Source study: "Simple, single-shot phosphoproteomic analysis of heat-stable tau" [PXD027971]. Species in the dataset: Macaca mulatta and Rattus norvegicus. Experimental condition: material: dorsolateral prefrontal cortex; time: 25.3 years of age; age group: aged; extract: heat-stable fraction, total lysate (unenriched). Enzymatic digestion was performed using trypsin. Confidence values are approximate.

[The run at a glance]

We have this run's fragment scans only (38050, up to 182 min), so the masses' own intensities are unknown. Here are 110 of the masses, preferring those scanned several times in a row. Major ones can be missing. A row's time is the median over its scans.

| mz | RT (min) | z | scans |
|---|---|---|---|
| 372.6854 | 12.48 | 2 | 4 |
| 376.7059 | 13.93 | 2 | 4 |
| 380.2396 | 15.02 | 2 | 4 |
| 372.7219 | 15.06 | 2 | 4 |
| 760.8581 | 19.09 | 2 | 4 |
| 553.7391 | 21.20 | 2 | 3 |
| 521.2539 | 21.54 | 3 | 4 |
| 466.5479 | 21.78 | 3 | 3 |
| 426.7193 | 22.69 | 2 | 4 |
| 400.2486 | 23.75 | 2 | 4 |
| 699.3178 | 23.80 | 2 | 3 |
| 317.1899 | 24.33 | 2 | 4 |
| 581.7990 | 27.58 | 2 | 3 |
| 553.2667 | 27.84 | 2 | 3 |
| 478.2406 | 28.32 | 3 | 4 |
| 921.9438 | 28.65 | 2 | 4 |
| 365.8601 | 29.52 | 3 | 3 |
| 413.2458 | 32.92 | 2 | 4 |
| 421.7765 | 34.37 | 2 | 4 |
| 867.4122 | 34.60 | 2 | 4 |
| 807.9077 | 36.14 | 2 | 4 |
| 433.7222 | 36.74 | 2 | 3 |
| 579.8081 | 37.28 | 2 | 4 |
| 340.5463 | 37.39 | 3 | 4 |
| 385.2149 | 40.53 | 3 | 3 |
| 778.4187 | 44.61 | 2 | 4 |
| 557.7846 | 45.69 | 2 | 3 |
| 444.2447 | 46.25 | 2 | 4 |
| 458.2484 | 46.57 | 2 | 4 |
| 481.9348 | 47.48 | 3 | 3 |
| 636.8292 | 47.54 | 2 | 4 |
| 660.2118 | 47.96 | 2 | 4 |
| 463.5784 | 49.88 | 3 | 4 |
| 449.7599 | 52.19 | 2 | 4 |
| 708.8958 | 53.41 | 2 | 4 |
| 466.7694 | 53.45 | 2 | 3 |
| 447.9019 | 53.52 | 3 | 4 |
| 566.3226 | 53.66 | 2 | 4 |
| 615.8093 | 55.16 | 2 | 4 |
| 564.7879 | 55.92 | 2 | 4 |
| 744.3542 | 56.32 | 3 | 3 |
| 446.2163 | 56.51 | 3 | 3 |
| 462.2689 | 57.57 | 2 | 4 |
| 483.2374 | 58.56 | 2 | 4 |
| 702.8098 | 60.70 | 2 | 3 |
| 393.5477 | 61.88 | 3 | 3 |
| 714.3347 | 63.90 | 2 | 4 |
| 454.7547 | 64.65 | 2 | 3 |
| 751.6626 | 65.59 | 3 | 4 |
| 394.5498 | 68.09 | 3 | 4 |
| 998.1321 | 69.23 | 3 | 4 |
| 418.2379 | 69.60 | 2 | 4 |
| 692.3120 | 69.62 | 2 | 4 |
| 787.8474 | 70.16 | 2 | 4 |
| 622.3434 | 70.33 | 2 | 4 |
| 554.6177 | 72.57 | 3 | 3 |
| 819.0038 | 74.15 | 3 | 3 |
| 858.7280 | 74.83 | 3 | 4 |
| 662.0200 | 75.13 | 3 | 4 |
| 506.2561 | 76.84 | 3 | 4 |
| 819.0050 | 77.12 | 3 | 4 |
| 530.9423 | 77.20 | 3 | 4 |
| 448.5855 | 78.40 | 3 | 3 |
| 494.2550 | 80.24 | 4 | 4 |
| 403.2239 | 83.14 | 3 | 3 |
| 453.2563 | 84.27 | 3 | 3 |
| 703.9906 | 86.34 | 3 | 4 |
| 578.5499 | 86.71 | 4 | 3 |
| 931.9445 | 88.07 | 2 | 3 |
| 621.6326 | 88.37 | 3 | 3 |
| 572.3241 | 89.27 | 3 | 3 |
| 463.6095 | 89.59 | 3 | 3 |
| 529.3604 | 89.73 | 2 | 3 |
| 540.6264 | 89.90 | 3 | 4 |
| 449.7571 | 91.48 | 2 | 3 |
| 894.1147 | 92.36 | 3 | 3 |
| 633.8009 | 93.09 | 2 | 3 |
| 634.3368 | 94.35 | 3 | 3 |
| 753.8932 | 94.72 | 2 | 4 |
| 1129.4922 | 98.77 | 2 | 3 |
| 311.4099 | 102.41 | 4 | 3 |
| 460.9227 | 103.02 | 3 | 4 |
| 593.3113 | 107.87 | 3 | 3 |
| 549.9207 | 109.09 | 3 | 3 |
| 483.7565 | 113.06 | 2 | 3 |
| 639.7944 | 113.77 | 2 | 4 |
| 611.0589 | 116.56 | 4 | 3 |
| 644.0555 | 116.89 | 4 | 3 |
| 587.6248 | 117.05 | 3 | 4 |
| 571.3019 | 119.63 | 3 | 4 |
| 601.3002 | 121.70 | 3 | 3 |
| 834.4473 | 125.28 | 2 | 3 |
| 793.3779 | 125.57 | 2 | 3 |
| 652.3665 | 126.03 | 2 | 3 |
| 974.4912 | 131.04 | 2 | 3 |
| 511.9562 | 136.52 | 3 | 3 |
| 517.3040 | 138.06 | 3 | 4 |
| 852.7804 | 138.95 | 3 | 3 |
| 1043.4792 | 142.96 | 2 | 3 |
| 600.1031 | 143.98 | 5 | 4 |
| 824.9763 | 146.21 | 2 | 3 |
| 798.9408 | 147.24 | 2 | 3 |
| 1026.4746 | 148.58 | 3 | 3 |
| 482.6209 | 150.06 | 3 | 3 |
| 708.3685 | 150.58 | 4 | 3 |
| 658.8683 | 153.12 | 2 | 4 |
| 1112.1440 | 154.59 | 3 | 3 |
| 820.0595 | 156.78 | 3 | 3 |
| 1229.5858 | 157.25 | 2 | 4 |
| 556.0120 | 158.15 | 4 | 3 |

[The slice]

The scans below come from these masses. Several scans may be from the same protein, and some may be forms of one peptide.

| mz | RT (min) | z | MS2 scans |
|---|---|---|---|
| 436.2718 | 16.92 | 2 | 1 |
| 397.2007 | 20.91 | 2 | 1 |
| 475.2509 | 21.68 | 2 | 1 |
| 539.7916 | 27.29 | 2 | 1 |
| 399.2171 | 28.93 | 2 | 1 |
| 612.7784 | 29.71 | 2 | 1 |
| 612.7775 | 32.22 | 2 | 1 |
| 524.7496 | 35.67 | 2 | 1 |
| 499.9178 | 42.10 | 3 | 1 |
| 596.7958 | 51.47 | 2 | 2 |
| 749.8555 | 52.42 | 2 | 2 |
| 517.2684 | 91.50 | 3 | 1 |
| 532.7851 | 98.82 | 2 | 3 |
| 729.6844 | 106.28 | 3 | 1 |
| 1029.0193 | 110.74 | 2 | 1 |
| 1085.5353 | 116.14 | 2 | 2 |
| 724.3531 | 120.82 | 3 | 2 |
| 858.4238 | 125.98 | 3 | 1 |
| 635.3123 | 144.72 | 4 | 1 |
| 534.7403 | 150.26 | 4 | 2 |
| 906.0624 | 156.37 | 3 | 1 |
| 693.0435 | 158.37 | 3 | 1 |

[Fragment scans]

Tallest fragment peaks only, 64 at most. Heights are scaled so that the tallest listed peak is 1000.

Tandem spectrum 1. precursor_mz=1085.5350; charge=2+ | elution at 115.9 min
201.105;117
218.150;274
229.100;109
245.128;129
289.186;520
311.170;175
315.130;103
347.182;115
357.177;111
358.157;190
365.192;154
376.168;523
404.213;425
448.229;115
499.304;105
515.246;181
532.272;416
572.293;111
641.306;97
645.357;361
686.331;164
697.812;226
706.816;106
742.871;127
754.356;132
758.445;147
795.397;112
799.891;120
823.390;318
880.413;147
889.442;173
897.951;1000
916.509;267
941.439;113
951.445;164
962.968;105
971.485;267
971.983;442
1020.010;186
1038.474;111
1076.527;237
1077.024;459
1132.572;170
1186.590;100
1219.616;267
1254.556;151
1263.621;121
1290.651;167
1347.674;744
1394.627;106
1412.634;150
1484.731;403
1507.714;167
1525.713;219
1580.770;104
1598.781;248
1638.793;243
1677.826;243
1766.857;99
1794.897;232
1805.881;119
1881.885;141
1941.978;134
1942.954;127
Marked peaks:
218.150 y2 +AK
289.186 y3 +A
404.213 y4 +D
532.272 y5 +Q
645.357 y6 +L
758.445 y7 +L
916.509 y9 +GT
1219.616 y12 +SSE
1290.651 y13 +A
1347.674 y14 +G
1484.731 y15 +H
742.871 y15²⁺
1598.781 y16 +N
799.891 y16²⁺
1794.897 y18 +PV
897.951 y18²⁺
1941.978 y19 +F
971.485 y19²⁺
1020.010 y20²⁺ +P
229.100 b2 +MP
376.168 b3 +F
572.293 b5 +PV
686.331 b6 +N
823.390 b7 +H
880.413 b8 +G
951.445 b9 +A
1038.474 b10 +S
1254.556 b12 +SE
1412.634 b14 +GT
706.816 b14²⁺
1525.713 b15 +L
1638.793 b16 +L
1766.857 b17 +Q
1881.885 b18 +D
941.439 b18²⁺
515.246 y5-NH3
1580.770 y16-H2O
889.442 y18-NH3²⁺
962.968 y19-NH3²⁺
358.157 b3-H2O
697.812 b14-H2O²⁺
754.356 b15-H2O²⁺
201.105 a2
795.397 a7
1076.527 prec-H2O²⁺
1077.024 prec-NH3²⁺
245.128 internal-PF
311.170 internal-PVN
315.130 internal-QDA
357.177 internal-LQD
448.229 internal-PVNH
971.983 y19²⁺ M+1
Potential peptides:
- MPFPVNHGASSEGTLLQDAAK | 99%

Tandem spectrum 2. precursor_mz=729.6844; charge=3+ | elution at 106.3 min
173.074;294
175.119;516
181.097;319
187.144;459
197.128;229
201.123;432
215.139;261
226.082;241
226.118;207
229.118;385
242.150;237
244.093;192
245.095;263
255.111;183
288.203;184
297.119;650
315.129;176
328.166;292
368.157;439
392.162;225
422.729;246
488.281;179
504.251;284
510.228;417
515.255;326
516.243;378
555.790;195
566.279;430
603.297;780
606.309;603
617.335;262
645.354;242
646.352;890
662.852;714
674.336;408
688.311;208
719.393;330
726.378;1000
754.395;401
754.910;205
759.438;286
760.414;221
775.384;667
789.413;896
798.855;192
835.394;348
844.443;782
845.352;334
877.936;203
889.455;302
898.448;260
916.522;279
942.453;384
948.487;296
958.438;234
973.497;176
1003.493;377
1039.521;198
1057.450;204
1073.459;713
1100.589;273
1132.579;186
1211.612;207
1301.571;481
Marked peaks:
645.354 y6
1132.579 y11
674.336 y14²⁺ +GAS
898.448 y18²⁺
245.095 b2 +M(+15.99)P
392.162 b3 +F
201.123 y2-NH3
181.097 b2-CH4SO
328.166 b3-CH4SO
Potential peptides:
- M(+15.99)PFPVN(+0.98)HGASSEGTLLQDAAK | 30%
- MP(+15.99)FPVN(+0.98)HGASSEGTLLQDAAK | 20%
- anything else | 50%
Positional isomers that this scan does not fully resolve.

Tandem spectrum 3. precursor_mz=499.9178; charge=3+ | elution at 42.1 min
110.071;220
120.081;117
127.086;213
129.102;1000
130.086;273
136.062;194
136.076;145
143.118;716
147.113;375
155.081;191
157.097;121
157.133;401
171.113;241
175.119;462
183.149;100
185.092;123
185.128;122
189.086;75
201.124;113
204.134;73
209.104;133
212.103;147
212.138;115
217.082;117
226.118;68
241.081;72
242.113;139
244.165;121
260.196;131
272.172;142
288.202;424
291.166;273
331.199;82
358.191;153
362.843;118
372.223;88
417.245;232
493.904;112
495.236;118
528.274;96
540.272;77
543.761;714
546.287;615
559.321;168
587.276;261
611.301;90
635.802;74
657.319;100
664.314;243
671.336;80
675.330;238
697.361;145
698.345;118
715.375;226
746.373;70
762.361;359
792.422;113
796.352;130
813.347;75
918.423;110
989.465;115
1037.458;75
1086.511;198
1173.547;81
Marked peaks:
147.113 y1 +K
204.134 y2 +G
291.166 y3 +S
746.373 y7
918.423 y9 +GD
989.465 y10 +A
495.236 y10²⁺
1086.511 y11 +P
543.761 y11²⁺
1173.547 y12 +S
587.276 y12²⁺
635.802 y13²⁺ +P
664.314 y14²⁺ +G
171.113 b2 +GL
129.102 y1-H2O
130.086 y1-NH3
143.118 a2
226.118 internal-PAG
242.113 internal-GPS
Potential peptides:
- GLGPSPAGDRPSDSGK | 90%
Probably mixed in: KM(+15.99)KDTDSEEEIR (3+, m/z 499.57): y1 175.119, y2 288.202, y3 417.245, y4 546.287, y5 675.330, y6 762.361

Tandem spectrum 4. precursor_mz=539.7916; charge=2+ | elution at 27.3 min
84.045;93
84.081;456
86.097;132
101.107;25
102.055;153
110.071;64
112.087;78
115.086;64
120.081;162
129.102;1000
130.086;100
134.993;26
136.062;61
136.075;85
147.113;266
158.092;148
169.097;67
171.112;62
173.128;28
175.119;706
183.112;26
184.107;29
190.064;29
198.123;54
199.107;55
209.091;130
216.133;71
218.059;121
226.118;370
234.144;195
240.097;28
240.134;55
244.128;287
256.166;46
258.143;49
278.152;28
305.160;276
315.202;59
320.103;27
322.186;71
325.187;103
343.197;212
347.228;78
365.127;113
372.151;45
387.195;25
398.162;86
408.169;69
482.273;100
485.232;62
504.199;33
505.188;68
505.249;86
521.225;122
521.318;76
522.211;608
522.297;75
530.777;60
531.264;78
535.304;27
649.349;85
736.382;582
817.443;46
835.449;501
Marked peaks:
147.113 y1 +K
234.144 y2 +S
347.228 y3 +L
535.304 y5 +ST
649.349 y6 +N
736.382 y7 +S
835.449 y8 +V
482.273 y9²⁺ +K
244.128 b2 +DK
343.197 b3 +V
129.102 y1-H2O
130.086 y1-NH3
817.443 y8-H2O
226.118 b2-H2O
325.187 b3-H2O
216.133 a2
315.202 a3
84.081 immonium K-NH3
86.097 immonium L/I
101.107 immonium K
Potential peptides:
- DKVSNSTLSK | 99%

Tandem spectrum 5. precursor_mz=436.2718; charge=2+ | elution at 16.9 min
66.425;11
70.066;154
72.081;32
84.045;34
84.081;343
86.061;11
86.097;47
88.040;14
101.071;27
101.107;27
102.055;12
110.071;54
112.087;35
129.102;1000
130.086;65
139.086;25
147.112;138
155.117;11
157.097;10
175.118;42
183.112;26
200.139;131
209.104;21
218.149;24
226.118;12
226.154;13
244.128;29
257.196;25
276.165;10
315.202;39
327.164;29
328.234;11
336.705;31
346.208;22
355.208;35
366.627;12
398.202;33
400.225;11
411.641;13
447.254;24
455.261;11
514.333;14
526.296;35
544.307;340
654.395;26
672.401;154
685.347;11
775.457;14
Marked peaks:
147.112 y1 +K
218.149 y2 +A
346.208 y4 +GA
447.254 y5 +T
544.307 y6 +P
672.401 y7 +K
336.705 y7²⁺
200.139 b2 +AK
328.234 b3 +K
654.395 b7
129.102 y1-H2O
130.086 y1-NH3
526.296 y6-H2O
183.112 b2-NH3
327.164 internal-PTGA
398.202 internal-PTGAA
70.066 immonium P
84.081 immonium K-NH3
101.107 immonium K
Potential peptides:
- AKKPTGAAK | 99%

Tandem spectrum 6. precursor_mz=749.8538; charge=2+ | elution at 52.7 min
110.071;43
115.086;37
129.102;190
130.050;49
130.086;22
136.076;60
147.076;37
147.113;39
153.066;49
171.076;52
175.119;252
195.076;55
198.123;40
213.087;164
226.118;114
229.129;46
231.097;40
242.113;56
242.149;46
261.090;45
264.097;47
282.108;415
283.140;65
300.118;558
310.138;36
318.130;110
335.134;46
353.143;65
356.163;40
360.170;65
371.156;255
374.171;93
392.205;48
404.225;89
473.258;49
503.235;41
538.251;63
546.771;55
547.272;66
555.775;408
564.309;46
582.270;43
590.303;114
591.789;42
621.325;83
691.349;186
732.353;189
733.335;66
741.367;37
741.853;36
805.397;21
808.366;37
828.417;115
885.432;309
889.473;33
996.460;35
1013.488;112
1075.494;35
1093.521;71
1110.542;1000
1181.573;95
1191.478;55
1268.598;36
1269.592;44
Marked peaks:
175.119 y1 +R
404.225 y3 +TQ
590.303 y4 +W
691.349 y5 +T
828.417 y6 +H
885.432 y7 +G
1013.488 y8 +Q
1110.542 y9 +P
555.775 y9²⁺
1181.573 y10 +A
130.050 b1 +(+42.01)-S
231.097 b2 +T
318.130 b3 +S
996.460 y8-NH3
1093.521 y9-NH3
546.771 y9-H2O²⁺
213.087 b2-H2O
300.118 b3-H2O
371.156 b4-H2O
198.123 internal-PQ-CO
226.118 internal-PQ
283.140 internal-PQG
110.071 immonium H
547.272 y9-H2O²⁺ M+1
Potential peptides:
- (+42.01)-STSAPQGHTWTQR | 99%

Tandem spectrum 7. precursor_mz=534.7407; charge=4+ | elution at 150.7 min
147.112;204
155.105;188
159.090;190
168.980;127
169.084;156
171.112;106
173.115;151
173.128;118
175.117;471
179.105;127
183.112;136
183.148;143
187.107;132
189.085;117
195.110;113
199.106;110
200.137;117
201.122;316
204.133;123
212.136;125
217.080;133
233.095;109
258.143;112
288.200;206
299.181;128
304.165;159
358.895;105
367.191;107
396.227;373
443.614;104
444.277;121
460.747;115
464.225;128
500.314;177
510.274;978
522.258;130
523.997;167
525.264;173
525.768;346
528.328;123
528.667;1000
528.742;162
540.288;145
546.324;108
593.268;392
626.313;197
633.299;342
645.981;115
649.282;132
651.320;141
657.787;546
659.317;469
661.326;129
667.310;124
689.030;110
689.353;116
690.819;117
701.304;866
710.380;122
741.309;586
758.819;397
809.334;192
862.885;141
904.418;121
Marked peaks: none made
Potential peptides: unknown

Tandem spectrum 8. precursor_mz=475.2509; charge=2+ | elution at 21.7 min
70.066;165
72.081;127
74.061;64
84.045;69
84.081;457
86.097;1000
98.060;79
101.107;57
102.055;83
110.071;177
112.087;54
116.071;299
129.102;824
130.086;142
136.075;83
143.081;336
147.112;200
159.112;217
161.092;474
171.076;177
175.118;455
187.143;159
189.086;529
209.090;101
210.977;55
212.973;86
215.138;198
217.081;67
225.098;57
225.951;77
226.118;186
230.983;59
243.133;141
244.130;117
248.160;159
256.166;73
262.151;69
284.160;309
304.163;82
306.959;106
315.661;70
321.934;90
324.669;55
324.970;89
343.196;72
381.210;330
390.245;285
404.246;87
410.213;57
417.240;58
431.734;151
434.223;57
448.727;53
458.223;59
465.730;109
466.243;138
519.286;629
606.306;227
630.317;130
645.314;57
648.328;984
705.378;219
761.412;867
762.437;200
Marked peaks:
175.118 y1 +R
390.245 y3 +SK
519.286 y4 +E
648.328 y5 +E
324.669 y5²⁺
761.412 y6 +L
381.210 y6²⁺
431.734 y7²⁺ +T
189.086 b2 +ST
630.317 y5-H2O
315.661 y5-H2O²⁺
171.076 b2-H2O
284.160 b3-H2O
161.092 a2
466.243 prec-H2O²⁺
187.143 internal-TL-CO
215.138 internal-TL
217.081 internal-ES
243.133 internal-LE
74.061 immonium T
84.045 immonium E-H2O
84.081 immonium K-NH3
86.097 immonium L/I
101.107 immonium K
102.055 immonium E
112.087 immonium R-NH3
Potential peptides:
- STLEESKR | 99%

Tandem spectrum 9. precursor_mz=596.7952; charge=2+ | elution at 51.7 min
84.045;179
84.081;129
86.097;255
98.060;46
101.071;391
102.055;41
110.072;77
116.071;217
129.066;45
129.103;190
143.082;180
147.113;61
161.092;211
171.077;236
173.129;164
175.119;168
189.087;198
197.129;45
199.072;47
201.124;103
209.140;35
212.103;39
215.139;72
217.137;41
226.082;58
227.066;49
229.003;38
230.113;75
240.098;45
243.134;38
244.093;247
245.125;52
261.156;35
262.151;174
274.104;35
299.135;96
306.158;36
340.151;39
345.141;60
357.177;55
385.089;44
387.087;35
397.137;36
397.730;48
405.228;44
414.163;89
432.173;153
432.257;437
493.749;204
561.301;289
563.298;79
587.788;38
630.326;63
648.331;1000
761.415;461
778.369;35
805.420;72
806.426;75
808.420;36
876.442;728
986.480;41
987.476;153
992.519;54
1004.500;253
Marked peaks:
175.119 y1 +R
262.151 y2 +S
432.257 y4 +GI
561.301 y5 +E
648.331 y6 +S
761.415 y7 +L
876.442 y8 +D
1004.500 y9 +Q
189.087 b2 +ST
432.173 b4 +QD
245.125 y2-NH3
630.326 y6-H2O
987.476 y9-NH3
493.749 y9-H2O²⁺
171.077 b2-H2O
299.135 b3-H2O
414.163 b4-H2O
161.092 a2
587.788 prec-H2O²⁺
173.129 internal-LS-CO
201.124 internal-LS
212.103 internal-TQ-H2O
230.113 internal-TQ
244.093 internal-QD
274.104 internal-SEG
345.141 internal-TQD
357.177 internal-QDL
84.045 immonium E-H2O
86.097 immonium L/I
101.071 immonium Q
102.055 immonium E
Potential peptides:
- STQDLSEGISR | 99%

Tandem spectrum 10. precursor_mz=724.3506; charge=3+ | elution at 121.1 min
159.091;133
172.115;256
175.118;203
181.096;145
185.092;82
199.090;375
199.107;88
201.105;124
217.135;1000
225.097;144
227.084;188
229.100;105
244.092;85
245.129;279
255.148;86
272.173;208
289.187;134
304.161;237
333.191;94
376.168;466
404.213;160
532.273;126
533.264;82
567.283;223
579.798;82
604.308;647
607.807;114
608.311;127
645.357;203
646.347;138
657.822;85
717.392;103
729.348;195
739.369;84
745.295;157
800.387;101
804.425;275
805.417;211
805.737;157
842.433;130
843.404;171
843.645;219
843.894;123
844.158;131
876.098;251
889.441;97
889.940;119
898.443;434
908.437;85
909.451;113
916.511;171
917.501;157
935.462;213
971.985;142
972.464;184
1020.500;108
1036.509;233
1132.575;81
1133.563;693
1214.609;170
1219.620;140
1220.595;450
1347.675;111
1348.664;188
Compared with scan 1, this peptide measures about 0.97 Da heavier. The peaks in common include that scan's b3, y3, y4, y5, y6, y9, y12 and y14. Moved by the same mass, divided by the ion's charge: scan 1's y16²⁺ to 800.387, y18²⁺ to 898.443, y19²⁺ to 971.985, y20²⁺ to 1020.500.
Marked peaks:
289.187 y3 +AAK
404.213 y4 +D
532.273 y5 +Q
645.357 y6 +L
916.511 y9 +GTL
1132.575 y11 +SE
1219.620 y12 +S
1347.675 y14 +GA
800.387 y16²⁺ +N(+0.98)H
898.443 y18²⁺ +PV
971.985 y19²⁺ +F
1020.500 y20²⁺ +P
229.100 b2 +MP
376.168 b3 +F
889.441 y18-H2O²⁺
889.940 y18-NH3²⁺
201.105 a2
Potential peptides:
- MPFPVN(+0.98)HGASSEGTLLQDAAK | 95%

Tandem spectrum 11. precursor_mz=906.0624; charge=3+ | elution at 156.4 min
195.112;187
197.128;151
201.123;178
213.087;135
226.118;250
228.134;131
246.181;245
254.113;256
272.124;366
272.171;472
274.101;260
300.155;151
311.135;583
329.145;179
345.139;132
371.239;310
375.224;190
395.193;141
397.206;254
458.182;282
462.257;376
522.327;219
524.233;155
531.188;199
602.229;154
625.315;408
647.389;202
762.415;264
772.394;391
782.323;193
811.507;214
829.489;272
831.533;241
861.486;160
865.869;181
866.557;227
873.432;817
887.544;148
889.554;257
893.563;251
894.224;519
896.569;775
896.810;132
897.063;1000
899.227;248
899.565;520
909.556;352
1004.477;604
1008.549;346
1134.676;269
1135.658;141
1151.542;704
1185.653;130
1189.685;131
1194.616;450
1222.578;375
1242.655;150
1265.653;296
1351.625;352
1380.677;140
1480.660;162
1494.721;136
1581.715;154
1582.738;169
Marked peaks:
246.181 y2 +VK
375.224 y3 +E
462.257 y4 +S
625.315 y5 +Y
772.394 y6 +F
873.432 y7 +T
1004.477 y8 +M
1151.542 y9 +F
1222.578 y10 +A
1351.625 y11 +E
1480.660 y12 +E
1581.715 y13 +T
272.124 b3 +(+42.01)-AAS
329.145 b4 +G
458.182 b5 +E
254.113 b3-H2O
311.135 b4-H2O
345.139 internal-ASGE
Potential peptides:
- (+42.01)-AASGESGTSGSGGSTEEAFMTFYSEVK | 90%

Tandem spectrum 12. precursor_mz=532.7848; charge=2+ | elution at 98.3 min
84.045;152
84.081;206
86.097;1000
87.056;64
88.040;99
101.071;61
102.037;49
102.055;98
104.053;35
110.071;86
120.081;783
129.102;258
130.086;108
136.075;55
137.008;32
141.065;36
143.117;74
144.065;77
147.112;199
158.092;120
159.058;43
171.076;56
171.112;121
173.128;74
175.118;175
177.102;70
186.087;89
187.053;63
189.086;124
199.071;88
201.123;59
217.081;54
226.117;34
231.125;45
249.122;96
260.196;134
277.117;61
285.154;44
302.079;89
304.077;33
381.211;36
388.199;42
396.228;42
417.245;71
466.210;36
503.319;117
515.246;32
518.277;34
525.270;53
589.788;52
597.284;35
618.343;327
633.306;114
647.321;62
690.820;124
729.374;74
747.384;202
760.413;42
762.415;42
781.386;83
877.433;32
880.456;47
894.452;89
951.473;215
Marked peaks:
147.112 y1 +K
260.196 y2 +L
503.319 y5 +GSV
618.343 y6 +D
747.384 y7 +E
894.452 y8 +F
951.473 y9 +G
171.112 b2 +LG
129.102 y1-H2O
130.086 y1-NH3
729.374 y7-H2O
877.433 y8-NH3
143.117 a2
249.122 internal-FE-CO
277.117 internal-FE
84.045 immonium E-H2O
84.081 immonium K-NH3
86.097 immonium L/I
88.040 immonium D
102.055 immonium E
120.081 immonium F
Potential peptides:
- LGFEDGSVLK | 99%

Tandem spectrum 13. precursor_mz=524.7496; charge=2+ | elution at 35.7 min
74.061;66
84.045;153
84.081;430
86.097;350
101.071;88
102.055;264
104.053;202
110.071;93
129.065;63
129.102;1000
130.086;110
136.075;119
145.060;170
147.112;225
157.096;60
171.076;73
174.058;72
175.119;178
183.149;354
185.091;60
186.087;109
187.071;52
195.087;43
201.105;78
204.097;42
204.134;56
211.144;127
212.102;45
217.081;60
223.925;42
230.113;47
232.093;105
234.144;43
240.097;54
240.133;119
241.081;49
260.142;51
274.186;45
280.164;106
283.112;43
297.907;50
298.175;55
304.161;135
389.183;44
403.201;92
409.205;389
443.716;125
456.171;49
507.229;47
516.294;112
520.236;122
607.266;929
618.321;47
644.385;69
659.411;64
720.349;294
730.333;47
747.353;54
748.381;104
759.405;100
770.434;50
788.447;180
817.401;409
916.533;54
Marked peaks:
175.119 y1 +R
304.161 y2 +E
520.236 y4 +SE
607.266 y5 +S
720.349 y6 +I
817.401 y7 +P
409.205 y7²⁺
145.060 b2 +SG
232.093 b3 +S
443.716 y8-H2O²⁺
204.097 a3
280.164 internal-SPI-H2O
298.175 internal-SPI
84.045 immonium E-H2O
86.097 immonium L/I
102.055 immonium E
Potential peptides:
- SGSPISSEER | 99%

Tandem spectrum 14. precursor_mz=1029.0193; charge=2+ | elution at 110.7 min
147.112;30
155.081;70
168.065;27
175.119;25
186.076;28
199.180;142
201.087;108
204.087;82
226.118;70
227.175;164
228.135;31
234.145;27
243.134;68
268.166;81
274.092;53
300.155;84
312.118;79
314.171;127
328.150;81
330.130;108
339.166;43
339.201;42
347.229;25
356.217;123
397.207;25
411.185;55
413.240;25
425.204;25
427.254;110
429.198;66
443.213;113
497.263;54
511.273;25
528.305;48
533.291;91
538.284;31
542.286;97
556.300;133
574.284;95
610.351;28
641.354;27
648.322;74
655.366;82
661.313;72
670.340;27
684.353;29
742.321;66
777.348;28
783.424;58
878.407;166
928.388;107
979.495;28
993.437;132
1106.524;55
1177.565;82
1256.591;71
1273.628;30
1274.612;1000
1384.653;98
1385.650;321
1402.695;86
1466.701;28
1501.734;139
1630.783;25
Marked peaks:
147.112 y1 +K
234.145 y2 +S
347.229 y3 +L
533.291 y5 +AD
648.322 y6 +D
878.407 y8 +TE
993.437 y9 +N(+0.98)
1106.524 y10 +I
1177.565 y11 +A
1274.612 y12 +P
1501.734 y14 +VQ
1630.783 y15 +E
227.175 b2 +LL
356.217 b3 +E
427.254 b4 +A
556.300 b5 +E
655.366 b6 +V
783.424 b7 +Q
1256.591 y12-H2O
1384.653 y13-H2O
1385.650 y13-NH3
538.284 b5-H2O
199.180 a2
528.305 a5
201.087 internal-EA
226.118 internal-QP
228.135 internal-VQ
243.134 internal-LE
300.155 internal-AEV
312.118 internal-EAE-H2O
314.171 internal-LEA
330.130 internal-EAE
397.207 internal-PAIN(+0.98)
429.198 internal-EAEV
443.213 internal-LEAE
Potential peptides:
- LLEAEVQPAIN(+0.98)TEDADLSK | 99%

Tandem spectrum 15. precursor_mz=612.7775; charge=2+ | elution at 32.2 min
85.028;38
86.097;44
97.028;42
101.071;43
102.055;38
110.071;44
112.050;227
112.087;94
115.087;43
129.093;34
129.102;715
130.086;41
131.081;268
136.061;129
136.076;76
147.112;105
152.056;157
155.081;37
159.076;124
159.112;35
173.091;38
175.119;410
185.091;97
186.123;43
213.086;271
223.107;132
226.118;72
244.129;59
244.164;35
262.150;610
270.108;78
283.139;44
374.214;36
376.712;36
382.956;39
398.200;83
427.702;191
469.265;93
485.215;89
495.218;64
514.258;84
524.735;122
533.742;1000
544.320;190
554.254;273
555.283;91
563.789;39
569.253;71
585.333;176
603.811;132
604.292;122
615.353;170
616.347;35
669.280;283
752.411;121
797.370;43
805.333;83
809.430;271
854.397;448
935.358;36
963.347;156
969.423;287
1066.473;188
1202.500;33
Marked peaks:
175.119 y1 +R
262.150 y2 +S
554.254 y4 +YE
669.280 y5 +D
797.370 y6 +K
854.397 y7 +G
427.702 y7²⁺
969.423 y8 +N(+0.98)
485.215 y8²⁺
1066.473 y9 +P
533.742 y9²⁺
159.076 b2 +SA
524.735 y9-H2O²⁺
131.081 a2
185.091 internal-PN(+0.98)-CO
186.123 internal-GK
213.086 internal-PN(+0.98)
244.129 internal-KD
270.108 internal-PN(+0.98)G
398.200 internal-PN(+0.98)GK
102.055 immonium E
112.087 immonium R-NH3
136.076 immonium Y
Potential peptides:
- SAPN(+0.98)GKDYESR | 99%

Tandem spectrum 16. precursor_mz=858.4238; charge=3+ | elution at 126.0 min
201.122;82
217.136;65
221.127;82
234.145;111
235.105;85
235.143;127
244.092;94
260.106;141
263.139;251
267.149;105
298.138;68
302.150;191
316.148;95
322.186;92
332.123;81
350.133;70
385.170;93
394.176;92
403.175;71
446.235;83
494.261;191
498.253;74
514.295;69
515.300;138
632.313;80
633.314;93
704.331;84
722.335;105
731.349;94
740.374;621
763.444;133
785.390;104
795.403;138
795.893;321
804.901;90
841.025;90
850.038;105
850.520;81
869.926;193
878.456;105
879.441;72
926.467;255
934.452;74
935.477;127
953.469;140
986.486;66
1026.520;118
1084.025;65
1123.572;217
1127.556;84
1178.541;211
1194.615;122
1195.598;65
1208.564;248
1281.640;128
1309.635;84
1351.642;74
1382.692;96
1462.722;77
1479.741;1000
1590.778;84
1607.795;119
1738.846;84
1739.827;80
Marked peaks:
234.145 y2 +SK
494.261 y4 +PY
763.444 y6 +RL
1123.572 y10
1194.615 y11 +A
1281.640 y12 +S
1382.692 y13 +T
1479.741 y14 +P
740.374 y14²⁺
1607.795 y15 +Q
1738.846 y16 +M
869.926 y16²⁺
926.467 y17²⁺ +L
1026.520 y19²⁺ +SL
1084.025 y20²⁺ +D
1127.556 y21²⁺ +S
722.335 b7
632.313 y12-H2O²⁺
1462.722 y14-NH3
1590.778 y15-NH3
795.403 y15-H2O²⁺
795.893 y15-NH3²⁺
302.150 b3-H2O
704.331 b7-H2O
201.122 internal-SL
235.105 internal-FS
260.106 internal-MQ
298.138 internal-DSL-H2O
316.148 internal-DSL
332.123 internal-FSD-H2O
350.133 internal-FSD
Potential peptides:
- ATFSDSLLMQPTSAGSTDRLPYSK | 99%

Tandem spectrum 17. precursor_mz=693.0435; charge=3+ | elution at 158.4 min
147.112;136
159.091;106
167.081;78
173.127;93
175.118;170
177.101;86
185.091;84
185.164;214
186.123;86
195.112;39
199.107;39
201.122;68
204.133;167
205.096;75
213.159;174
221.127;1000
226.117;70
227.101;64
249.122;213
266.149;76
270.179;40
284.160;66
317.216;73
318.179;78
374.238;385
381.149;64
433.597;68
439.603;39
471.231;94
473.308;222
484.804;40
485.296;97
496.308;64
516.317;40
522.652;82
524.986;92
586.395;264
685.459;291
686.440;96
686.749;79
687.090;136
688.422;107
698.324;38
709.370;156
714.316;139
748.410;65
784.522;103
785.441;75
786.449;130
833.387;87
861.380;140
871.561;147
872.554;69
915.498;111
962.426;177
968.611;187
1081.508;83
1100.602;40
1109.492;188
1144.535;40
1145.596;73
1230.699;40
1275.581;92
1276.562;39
Marked peaks:
147.112 y1 +K
204.133 y2 +G
317.216 y3 +L
374.238 y4 +G
473.308 y5 +V
586.395 y6 +L
685.459 y7 +V
784.522 y8 +V
871.561 y9 +S
968.611 y10 +P
484.804 y10²⁺
1230.699 y12 +DF
748.410 y14²⁺ +HQ
249.122 b2 +TF
962.426 b8
1109.492 b9 +F
186.123 y2-H2O
1275.581 b11-H2O
1276.562 b11-NH3
221.127 a2
1081.508 a9
167.081 internal-PS-H2O
185.091 internal-PS
185.164 internal-VL-CO
213.159 internal-VL
266.149 internal-PSV-H2O
270.179 internal-LVG
284.160 internal-PSV
381.149 internal-HQD
471.231 internal-YGLH
496.308 internal-PSVVL
Potential peptides:
- TFYGLHQDFPSVVLVGLGK | 99%

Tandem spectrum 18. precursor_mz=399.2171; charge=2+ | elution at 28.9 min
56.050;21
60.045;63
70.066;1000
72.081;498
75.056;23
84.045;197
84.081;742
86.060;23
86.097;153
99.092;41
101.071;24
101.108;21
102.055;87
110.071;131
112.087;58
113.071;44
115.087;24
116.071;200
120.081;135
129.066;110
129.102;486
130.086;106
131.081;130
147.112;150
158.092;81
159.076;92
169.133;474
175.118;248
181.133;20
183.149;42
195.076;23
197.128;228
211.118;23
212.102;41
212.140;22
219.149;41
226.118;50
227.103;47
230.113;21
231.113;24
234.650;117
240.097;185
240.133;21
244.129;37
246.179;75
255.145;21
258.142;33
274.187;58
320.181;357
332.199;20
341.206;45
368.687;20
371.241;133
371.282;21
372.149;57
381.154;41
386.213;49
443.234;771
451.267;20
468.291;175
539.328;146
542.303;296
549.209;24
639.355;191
Marked peaks:
175.118 y1 +R
386.213 y4 +GGP
443.234 y5 +G
542.303 y6 +V
639.355 y7 +P
320.181 y7²⁺
159.076 b2 +AS
158.092 y1-NH3
255.145 y2-NH3
131.081 a2
169.133 internal-PV-CO
197.128 internal-PV
212.102 internal-GGP
60.045 immonium S
70.066 immonium P
72.081 immonium V
112.087 immonium R-NH3
Potential peptides:
- ASPVGGGPR | 99%

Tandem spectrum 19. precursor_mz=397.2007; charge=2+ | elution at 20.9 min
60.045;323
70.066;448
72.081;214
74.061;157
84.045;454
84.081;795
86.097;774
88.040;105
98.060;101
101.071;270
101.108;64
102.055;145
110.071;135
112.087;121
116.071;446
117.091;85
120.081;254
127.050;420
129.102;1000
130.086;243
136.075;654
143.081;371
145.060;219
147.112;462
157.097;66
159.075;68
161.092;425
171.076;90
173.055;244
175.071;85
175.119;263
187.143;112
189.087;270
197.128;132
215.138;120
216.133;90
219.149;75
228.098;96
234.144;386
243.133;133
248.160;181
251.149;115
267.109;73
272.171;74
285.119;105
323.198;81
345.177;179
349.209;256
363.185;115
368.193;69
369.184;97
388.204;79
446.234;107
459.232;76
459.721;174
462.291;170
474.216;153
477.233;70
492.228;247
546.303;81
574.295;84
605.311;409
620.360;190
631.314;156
Relative to scan 8, the neutral mass is about 156.10 Da lighter. Recurring here: that scan's b2. Moved by the same mass: scan 8's y3 to 234.144 (y2 here), y4 to 363.185 (y3 here), y5 to 492.228 (y4 here), y6 to 605.311 (y5 here).
Marked peaks:
147.112 y1 +K
234.144 y2 +S
363.185 y3 +E
492.228 y4 +E
605.311 y5 +L
189.087 b2 +ST
129.102 y1-H2O
130.086 y1-NH3
216.133 y2-H2O
345.177 y3-H2O
474.216 y4-H2O
171.076 b2-H2O
60.045 a1
161.092 a2
74.061 immonium T
84.045 immonium E-H2O
84.081 immonium K-NH3
86.097 immonium L/I
101.108 immonium K
102.055 immonium E
Potential peptides:
- STLEESK | 99%

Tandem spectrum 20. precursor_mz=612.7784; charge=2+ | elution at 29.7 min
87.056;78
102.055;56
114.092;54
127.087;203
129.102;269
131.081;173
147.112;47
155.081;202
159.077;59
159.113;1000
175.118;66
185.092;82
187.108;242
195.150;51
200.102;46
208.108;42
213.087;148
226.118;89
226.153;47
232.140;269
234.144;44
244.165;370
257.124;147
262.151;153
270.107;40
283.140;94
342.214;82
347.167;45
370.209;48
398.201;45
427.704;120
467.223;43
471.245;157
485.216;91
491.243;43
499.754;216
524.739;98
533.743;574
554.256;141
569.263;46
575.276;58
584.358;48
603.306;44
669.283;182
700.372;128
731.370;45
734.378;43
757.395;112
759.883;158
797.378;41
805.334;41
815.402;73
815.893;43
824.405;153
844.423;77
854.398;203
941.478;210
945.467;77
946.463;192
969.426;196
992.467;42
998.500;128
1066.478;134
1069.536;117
Same precursor as scan 15, but 3 min earlier. The peaks in common include scan 15's y5, y6, y7, y7²⁺, y8, y8²⁺, y9 and y9²⁺.
Marked peaks:
175.118 y1 +R
262.151 y2 +S
554.256 y4 +YE
669.283 y5 +D
797.378 y6 +K
854.398 y7 +G
427.704 y7²⁺
969.426 y8 +N(+0.98)
485.216 y8²⁺
1066.478 y9 +P
533.743 y9²⁺
569.263 y10²⁺ +A
159.077 b2 +SA
524.739 y9-H2O²⁺
131.081 a2
270.107 internal-PN(+0.98)G
398.201 internal-PN(+0.98)GK
102.055 immonium E
Potential peptides:
- SAPN(+0.98)GKDYESR | 99%

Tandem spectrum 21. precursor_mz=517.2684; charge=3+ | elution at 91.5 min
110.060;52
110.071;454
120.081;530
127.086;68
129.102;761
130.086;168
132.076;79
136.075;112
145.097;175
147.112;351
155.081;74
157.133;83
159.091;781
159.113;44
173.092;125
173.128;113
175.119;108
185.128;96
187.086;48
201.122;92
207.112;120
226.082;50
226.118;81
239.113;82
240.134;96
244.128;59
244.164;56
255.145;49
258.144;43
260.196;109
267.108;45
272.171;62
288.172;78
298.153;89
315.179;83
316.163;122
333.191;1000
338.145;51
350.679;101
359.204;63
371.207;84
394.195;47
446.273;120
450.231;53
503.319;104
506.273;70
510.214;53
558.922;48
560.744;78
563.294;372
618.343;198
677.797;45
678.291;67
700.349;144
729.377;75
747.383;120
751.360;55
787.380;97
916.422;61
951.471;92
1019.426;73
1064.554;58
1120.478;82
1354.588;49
Against scan 12, this peptide measures about 485.23 Da heavier. Shared peaks include that scan's y1, y2, y5, y6, y7 and y9.
Marked peaks:
147.112 y1 +K
260.196 y2 +L
503.319 y5 +GSV
618.343 y6 +D
747.383 y7 +E
951.471 y9 +GF
1064.554 y10 +L
129.102 y1-H2O
130.086 y1-NH3
729.377 y7-H2O
226.082 b2-NH3
226.118 internal-GSV-H2O
244.128 internal-GSV
446.273 internal-KLGF
120.081 immonium F
Potential peptides:
- NQDKLGFEDGSVLK | 99%

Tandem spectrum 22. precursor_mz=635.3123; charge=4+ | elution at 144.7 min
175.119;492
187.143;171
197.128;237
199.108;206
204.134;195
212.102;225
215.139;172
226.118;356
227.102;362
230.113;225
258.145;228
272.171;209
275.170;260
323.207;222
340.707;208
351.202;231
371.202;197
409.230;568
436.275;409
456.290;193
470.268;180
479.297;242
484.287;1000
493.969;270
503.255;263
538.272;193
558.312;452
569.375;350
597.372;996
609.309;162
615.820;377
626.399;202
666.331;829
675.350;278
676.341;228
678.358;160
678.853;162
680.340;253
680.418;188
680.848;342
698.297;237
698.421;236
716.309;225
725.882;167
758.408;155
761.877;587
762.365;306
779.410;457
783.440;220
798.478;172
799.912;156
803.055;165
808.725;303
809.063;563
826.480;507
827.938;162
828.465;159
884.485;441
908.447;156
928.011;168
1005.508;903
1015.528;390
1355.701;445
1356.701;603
Marked peaks:
204.134 y2 +GK
275.170 y3 +A
675.350 y13²⁺
725.882 y14²⁺ +T
258.145 b2 +EK
716.309 b6
698.297 b6-H2O
Potential peptides:
- EKEDDVPQFTSAGENFDKLIAGK | 90%
Probably mixed in: RDVLITQMGTAQSIGLKPGPVPELGAEPHR (5+, m/z 634.35): y1 175.119, b3 371.202, y3 409.230, b4 484.287, y4 538.272, b5 597.372, y5 609.309, y6 666.331, b6 698.421, y7 779.410, b7 826.480, y9 1005.508, y13 1355.701

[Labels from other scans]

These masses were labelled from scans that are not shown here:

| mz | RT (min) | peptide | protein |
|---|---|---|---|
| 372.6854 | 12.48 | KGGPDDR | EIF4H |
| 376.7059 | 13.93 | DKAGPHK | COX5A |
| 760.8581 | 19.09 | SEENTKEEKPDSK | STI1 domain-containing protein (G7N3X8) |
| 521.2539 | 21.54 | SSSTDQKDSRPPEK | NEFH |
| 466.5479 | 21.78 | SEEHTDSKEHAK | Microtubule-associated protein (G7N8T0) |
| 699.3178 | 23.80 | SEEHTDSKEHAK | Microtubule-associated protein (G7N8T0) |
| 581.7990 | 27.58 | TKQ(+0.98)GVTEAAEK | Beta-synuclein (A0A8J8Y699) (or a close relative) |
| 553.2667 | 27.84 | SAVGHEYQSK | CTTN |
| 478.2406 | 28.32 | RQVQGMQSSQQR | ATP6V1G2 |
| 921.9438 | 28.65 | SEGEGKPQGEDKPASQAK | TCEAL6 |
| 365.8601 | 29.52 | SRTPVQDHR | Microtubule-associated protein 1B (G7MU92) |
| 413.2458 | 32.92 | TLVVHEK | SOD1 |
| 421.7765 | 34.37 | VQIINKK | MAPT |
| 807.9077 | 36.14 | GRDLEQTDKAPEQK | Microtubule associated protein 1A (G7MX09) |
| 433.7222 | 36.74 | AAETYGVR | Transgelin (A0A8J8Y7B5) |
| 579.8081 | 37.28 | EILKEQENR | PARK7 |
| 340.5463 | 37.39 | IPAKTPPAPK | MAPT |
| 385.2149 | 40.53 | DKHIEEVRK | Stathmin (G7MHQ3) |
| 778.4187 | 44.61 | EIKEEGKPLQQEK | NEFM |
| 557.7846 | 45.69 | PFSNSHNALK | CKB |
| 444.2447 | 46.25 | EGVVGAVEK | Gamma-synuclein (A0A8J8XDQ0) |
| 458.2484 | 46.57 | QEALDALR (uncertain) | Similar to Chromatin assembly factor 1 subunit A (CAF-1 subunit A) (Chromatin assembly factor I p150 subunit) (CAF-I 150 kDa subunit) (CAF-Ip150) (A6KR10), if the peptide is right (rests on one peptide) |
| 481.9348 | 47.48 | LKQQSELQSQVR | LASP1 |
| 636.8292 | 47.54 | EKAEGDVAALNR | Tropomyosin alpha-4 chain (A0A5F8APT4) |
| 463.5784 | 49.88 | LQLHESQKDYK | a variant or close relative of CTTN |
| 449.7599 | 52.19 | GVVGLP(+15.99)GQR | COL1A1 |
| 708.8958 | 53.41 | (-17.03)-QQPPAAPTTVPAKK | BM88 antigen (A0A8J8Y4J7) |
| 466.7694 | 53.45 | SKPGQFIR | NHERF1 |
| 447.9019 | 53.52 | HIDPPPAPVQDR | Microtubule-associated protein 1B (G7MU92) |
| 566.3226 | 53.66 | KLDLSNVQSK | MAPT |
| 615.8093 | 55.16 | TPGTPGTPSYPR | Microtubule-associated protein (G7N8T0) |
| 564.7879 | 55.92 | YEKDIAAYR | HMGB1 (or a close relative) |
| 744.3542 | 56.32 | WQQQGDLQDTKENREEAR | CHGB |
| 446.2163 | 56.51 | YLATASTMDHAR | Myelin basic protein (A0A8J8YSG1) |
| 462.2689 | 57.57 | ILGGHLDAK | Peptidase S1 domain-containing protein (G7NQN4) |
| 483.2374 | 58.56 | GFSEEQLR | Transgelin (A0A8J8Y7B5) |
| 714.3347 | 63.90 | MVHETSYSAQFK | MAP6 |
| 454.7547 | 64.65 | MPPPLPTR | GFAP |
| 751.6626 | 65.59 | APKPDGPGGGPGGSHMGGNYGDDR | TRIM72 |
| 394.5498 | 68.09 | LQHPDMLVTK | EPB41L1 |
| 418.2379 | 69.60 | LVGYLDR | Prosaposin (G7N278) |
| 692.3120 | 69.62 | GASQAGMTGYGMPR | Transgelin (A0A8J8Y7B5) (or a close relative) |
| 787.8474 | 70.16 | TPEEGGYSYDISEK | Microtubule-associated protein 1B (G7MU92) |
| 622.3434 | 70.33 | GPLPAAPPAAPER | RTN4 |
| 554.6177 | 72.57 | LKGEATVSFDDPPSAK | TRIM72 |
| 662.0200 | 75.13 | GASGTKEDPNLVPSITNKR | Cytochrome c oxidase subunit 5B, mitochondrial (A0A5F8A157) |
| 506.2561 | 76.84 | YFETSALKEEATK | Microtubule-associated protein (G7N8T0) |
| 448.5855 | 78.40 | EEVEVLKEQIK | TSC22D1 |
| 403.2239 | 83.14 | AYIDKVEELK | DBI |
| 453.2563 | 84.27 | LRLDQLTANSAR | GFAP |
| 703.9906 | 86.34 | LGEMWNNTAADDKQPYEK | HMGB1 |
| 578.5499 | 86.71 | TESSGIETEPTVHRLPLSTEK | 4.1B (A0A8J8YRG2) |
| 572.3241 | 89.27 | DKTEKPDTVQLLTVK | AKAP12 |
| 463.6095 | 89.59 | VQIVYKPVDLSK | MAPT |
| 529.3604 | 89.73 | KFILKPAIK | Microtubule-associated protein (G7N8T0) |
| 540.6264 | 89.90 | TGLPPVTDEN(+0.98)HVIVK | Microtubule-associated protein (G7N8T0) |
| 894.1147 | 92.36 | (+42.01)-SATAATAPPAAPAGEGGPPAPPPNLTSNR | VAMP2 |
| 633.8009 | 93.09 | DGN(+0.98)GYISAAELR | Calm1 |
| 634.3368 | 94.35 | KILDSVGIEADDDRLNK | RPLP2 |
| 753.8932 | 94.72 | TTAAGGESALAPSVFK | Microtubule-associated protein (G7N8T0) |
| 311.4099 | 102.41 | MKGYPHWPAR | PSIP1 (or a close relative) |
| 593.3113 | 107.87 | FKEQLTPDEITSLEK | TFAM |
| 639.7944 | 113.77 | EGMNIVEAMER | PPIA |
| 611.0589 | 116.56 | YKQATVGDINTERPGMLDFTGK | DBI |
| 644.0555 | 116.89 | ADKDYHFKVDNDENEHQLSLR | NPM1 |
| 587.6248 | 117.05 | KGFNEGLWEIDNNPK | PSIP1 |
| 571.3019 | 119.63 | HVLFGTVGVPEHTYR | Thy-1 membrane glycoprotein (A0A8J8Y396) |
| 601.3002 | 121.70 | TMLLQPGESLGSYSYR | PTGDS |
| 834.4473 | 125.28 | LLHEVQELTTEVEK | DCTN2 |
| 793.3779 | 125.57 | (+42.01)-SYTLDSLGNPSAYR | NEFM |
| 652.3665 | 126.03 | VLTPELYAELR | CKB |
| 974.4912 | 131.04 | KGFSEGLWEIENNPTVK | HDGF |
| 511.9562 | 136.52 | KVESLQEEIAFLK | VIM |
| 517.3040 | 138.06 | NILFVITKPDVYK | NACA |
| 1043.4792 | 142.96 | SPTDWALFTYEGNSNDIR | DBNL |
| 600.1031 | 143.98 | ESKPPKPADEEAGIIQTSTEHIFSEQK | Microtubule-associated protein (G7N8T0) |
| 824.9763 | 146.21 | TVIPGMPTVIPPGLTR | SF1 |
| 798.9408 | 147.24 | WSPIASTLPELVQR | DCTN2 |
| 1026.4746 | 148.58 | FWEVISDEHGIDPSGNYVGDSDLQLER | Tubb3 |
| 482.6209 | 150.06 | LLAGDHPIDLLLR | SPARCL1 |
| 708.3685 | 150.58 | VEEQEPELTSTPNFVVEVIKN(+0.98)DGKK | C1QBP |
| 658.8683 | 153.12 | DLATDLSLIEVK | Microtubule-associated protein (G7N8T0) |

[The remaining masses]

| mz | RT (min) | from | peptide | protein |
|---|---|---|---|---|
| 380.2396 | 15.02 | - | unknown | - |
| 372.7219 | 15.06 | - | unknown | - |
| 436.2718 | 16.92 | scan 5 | AKKPTGAAK | Histone H1b (A0A8J8XDH1) |
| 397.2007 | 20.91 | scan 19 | STLEESK | AKAP5 |
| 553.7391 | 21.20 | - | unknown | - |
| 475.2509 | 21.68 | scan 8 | STLEESKR | AKAP5 |
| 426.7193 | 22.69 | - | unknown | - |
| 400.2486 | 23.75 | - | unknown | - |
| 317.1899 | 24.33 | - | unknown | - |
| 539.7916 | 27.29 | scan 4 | DKVSNSTLSK | MAP2 |
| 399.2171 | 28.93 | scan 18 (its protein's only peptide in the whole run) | ASPVGGGPR | CDC42EP1 (rests on one peptide) |
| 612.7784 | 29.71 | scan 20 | SAPN(+0.98)GKDYESR | AKAP5 |
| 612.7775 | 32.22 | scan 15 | SAPN(+0.98)GKDYESR | AKAP5 |
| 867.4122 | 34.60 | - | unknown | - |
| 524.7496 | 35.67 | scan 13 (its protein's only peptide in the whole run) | SGSPISSEER | POLR2M (rests on one peptide) |
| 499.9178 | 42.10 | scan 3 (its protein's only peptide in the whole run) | GLGPSPAGDRPSDSGK | Bcl2 antagonist of cell death (G7NCI9) (rests on one peptide) |
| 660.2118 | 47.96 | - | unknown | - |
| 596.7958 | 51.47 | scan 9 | STQDLSEGISR | AKAP5 |
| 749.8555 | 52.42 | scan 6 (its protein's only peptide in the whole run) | (+42.01)-STSAPQGHTWTQR | COA4 (rests on one peptide) |
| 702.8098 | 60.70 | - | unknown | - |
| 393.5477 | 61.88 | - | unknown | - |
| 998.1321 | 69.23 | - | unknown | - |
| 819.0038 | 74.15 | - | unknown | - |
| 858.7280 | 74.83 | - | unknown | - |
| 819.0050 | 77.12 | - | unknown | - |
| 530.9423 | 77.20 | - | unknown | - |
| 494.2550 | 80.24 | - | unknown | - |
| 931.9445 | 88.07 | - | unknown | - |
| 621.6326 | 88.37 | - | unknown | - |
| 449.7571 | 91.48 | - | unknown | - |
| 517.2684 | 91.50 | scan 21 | NQDKLGFEDGSVLK | UCHL1 |
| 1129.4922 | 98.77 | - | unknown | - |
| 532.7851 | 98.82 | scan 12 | LGFEDGSVLK | UCHL1 |
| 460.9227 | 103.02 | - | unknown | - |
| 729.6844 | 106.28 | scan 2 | M(+15.99)PFPVN(+0.98)HGASSEGTLLQDAAK (only a guess) | UCHL1, if the peptide is right |
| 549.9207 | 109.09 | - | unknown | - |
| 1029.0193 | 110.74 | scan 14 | LLEAEVQPAIN(+0.98)TEDADLSK | AKAP5 |
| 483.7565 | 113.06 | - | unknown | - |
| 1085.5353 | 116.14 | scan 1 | MPFPVNHGASSEGTLLQDAAK | UCHL1 |
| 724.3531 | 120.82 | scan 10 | MPFPVN(+0.98)HGASSEGTLLQDAAK | UCHL1 |
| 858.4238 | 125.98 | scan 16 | ATFSDSLLMQPTSAGSTDRLPYSK | MAP2 |
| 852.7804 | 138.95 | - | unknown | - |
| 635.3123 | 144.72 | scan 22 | EKEDDVPQFTSAGENFDKLIAGK | LAP3 |
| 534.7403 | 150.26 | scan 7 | unknown | - |
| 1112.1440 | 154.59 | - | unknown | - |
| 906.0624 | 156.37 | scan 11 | (+42.01)-AASGESGTSGSGGSTEEAFMTFYSEVK | DNAJC8 |
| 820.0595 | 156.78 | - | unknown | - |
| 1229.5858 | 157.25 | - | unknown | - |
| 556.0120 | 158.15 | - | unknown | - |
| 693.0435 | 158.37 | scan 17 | TFYGLHQDFPSVVLVGLGK | LAP3 |

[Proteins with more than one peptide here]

- Scans 1, 10, 12 and 21: 3 peptides of Ubiquitin carboxyl-terminal hydrolase (UCHL1, A0A1D5RBB0). These scans cover residues 222-235 and 299-319 of its 343 residues. Scan 2 may belong here too.
- Scans 4 and 16: 2 peptides of Microtubule-associated protein (MAP2, F6Y370). These scans cover residues 169-178 and 202-225 of its 559 residues.
- Scans 8, 9, 14, 15, 19 and 20: 5 peptides of A-kinase anchoring protein 5 (AKAP5, A0A1D5QW76). These scans cover residues 100-118, 178-188, 287-297 and 327-334 of its 427 residues.
- Scans 17 and 22: 2 peptides of Cytosol aminopeptidase (LAP3, F6TQJ2). These scans cover residues 44-66 and 85-103 of its 519 residues.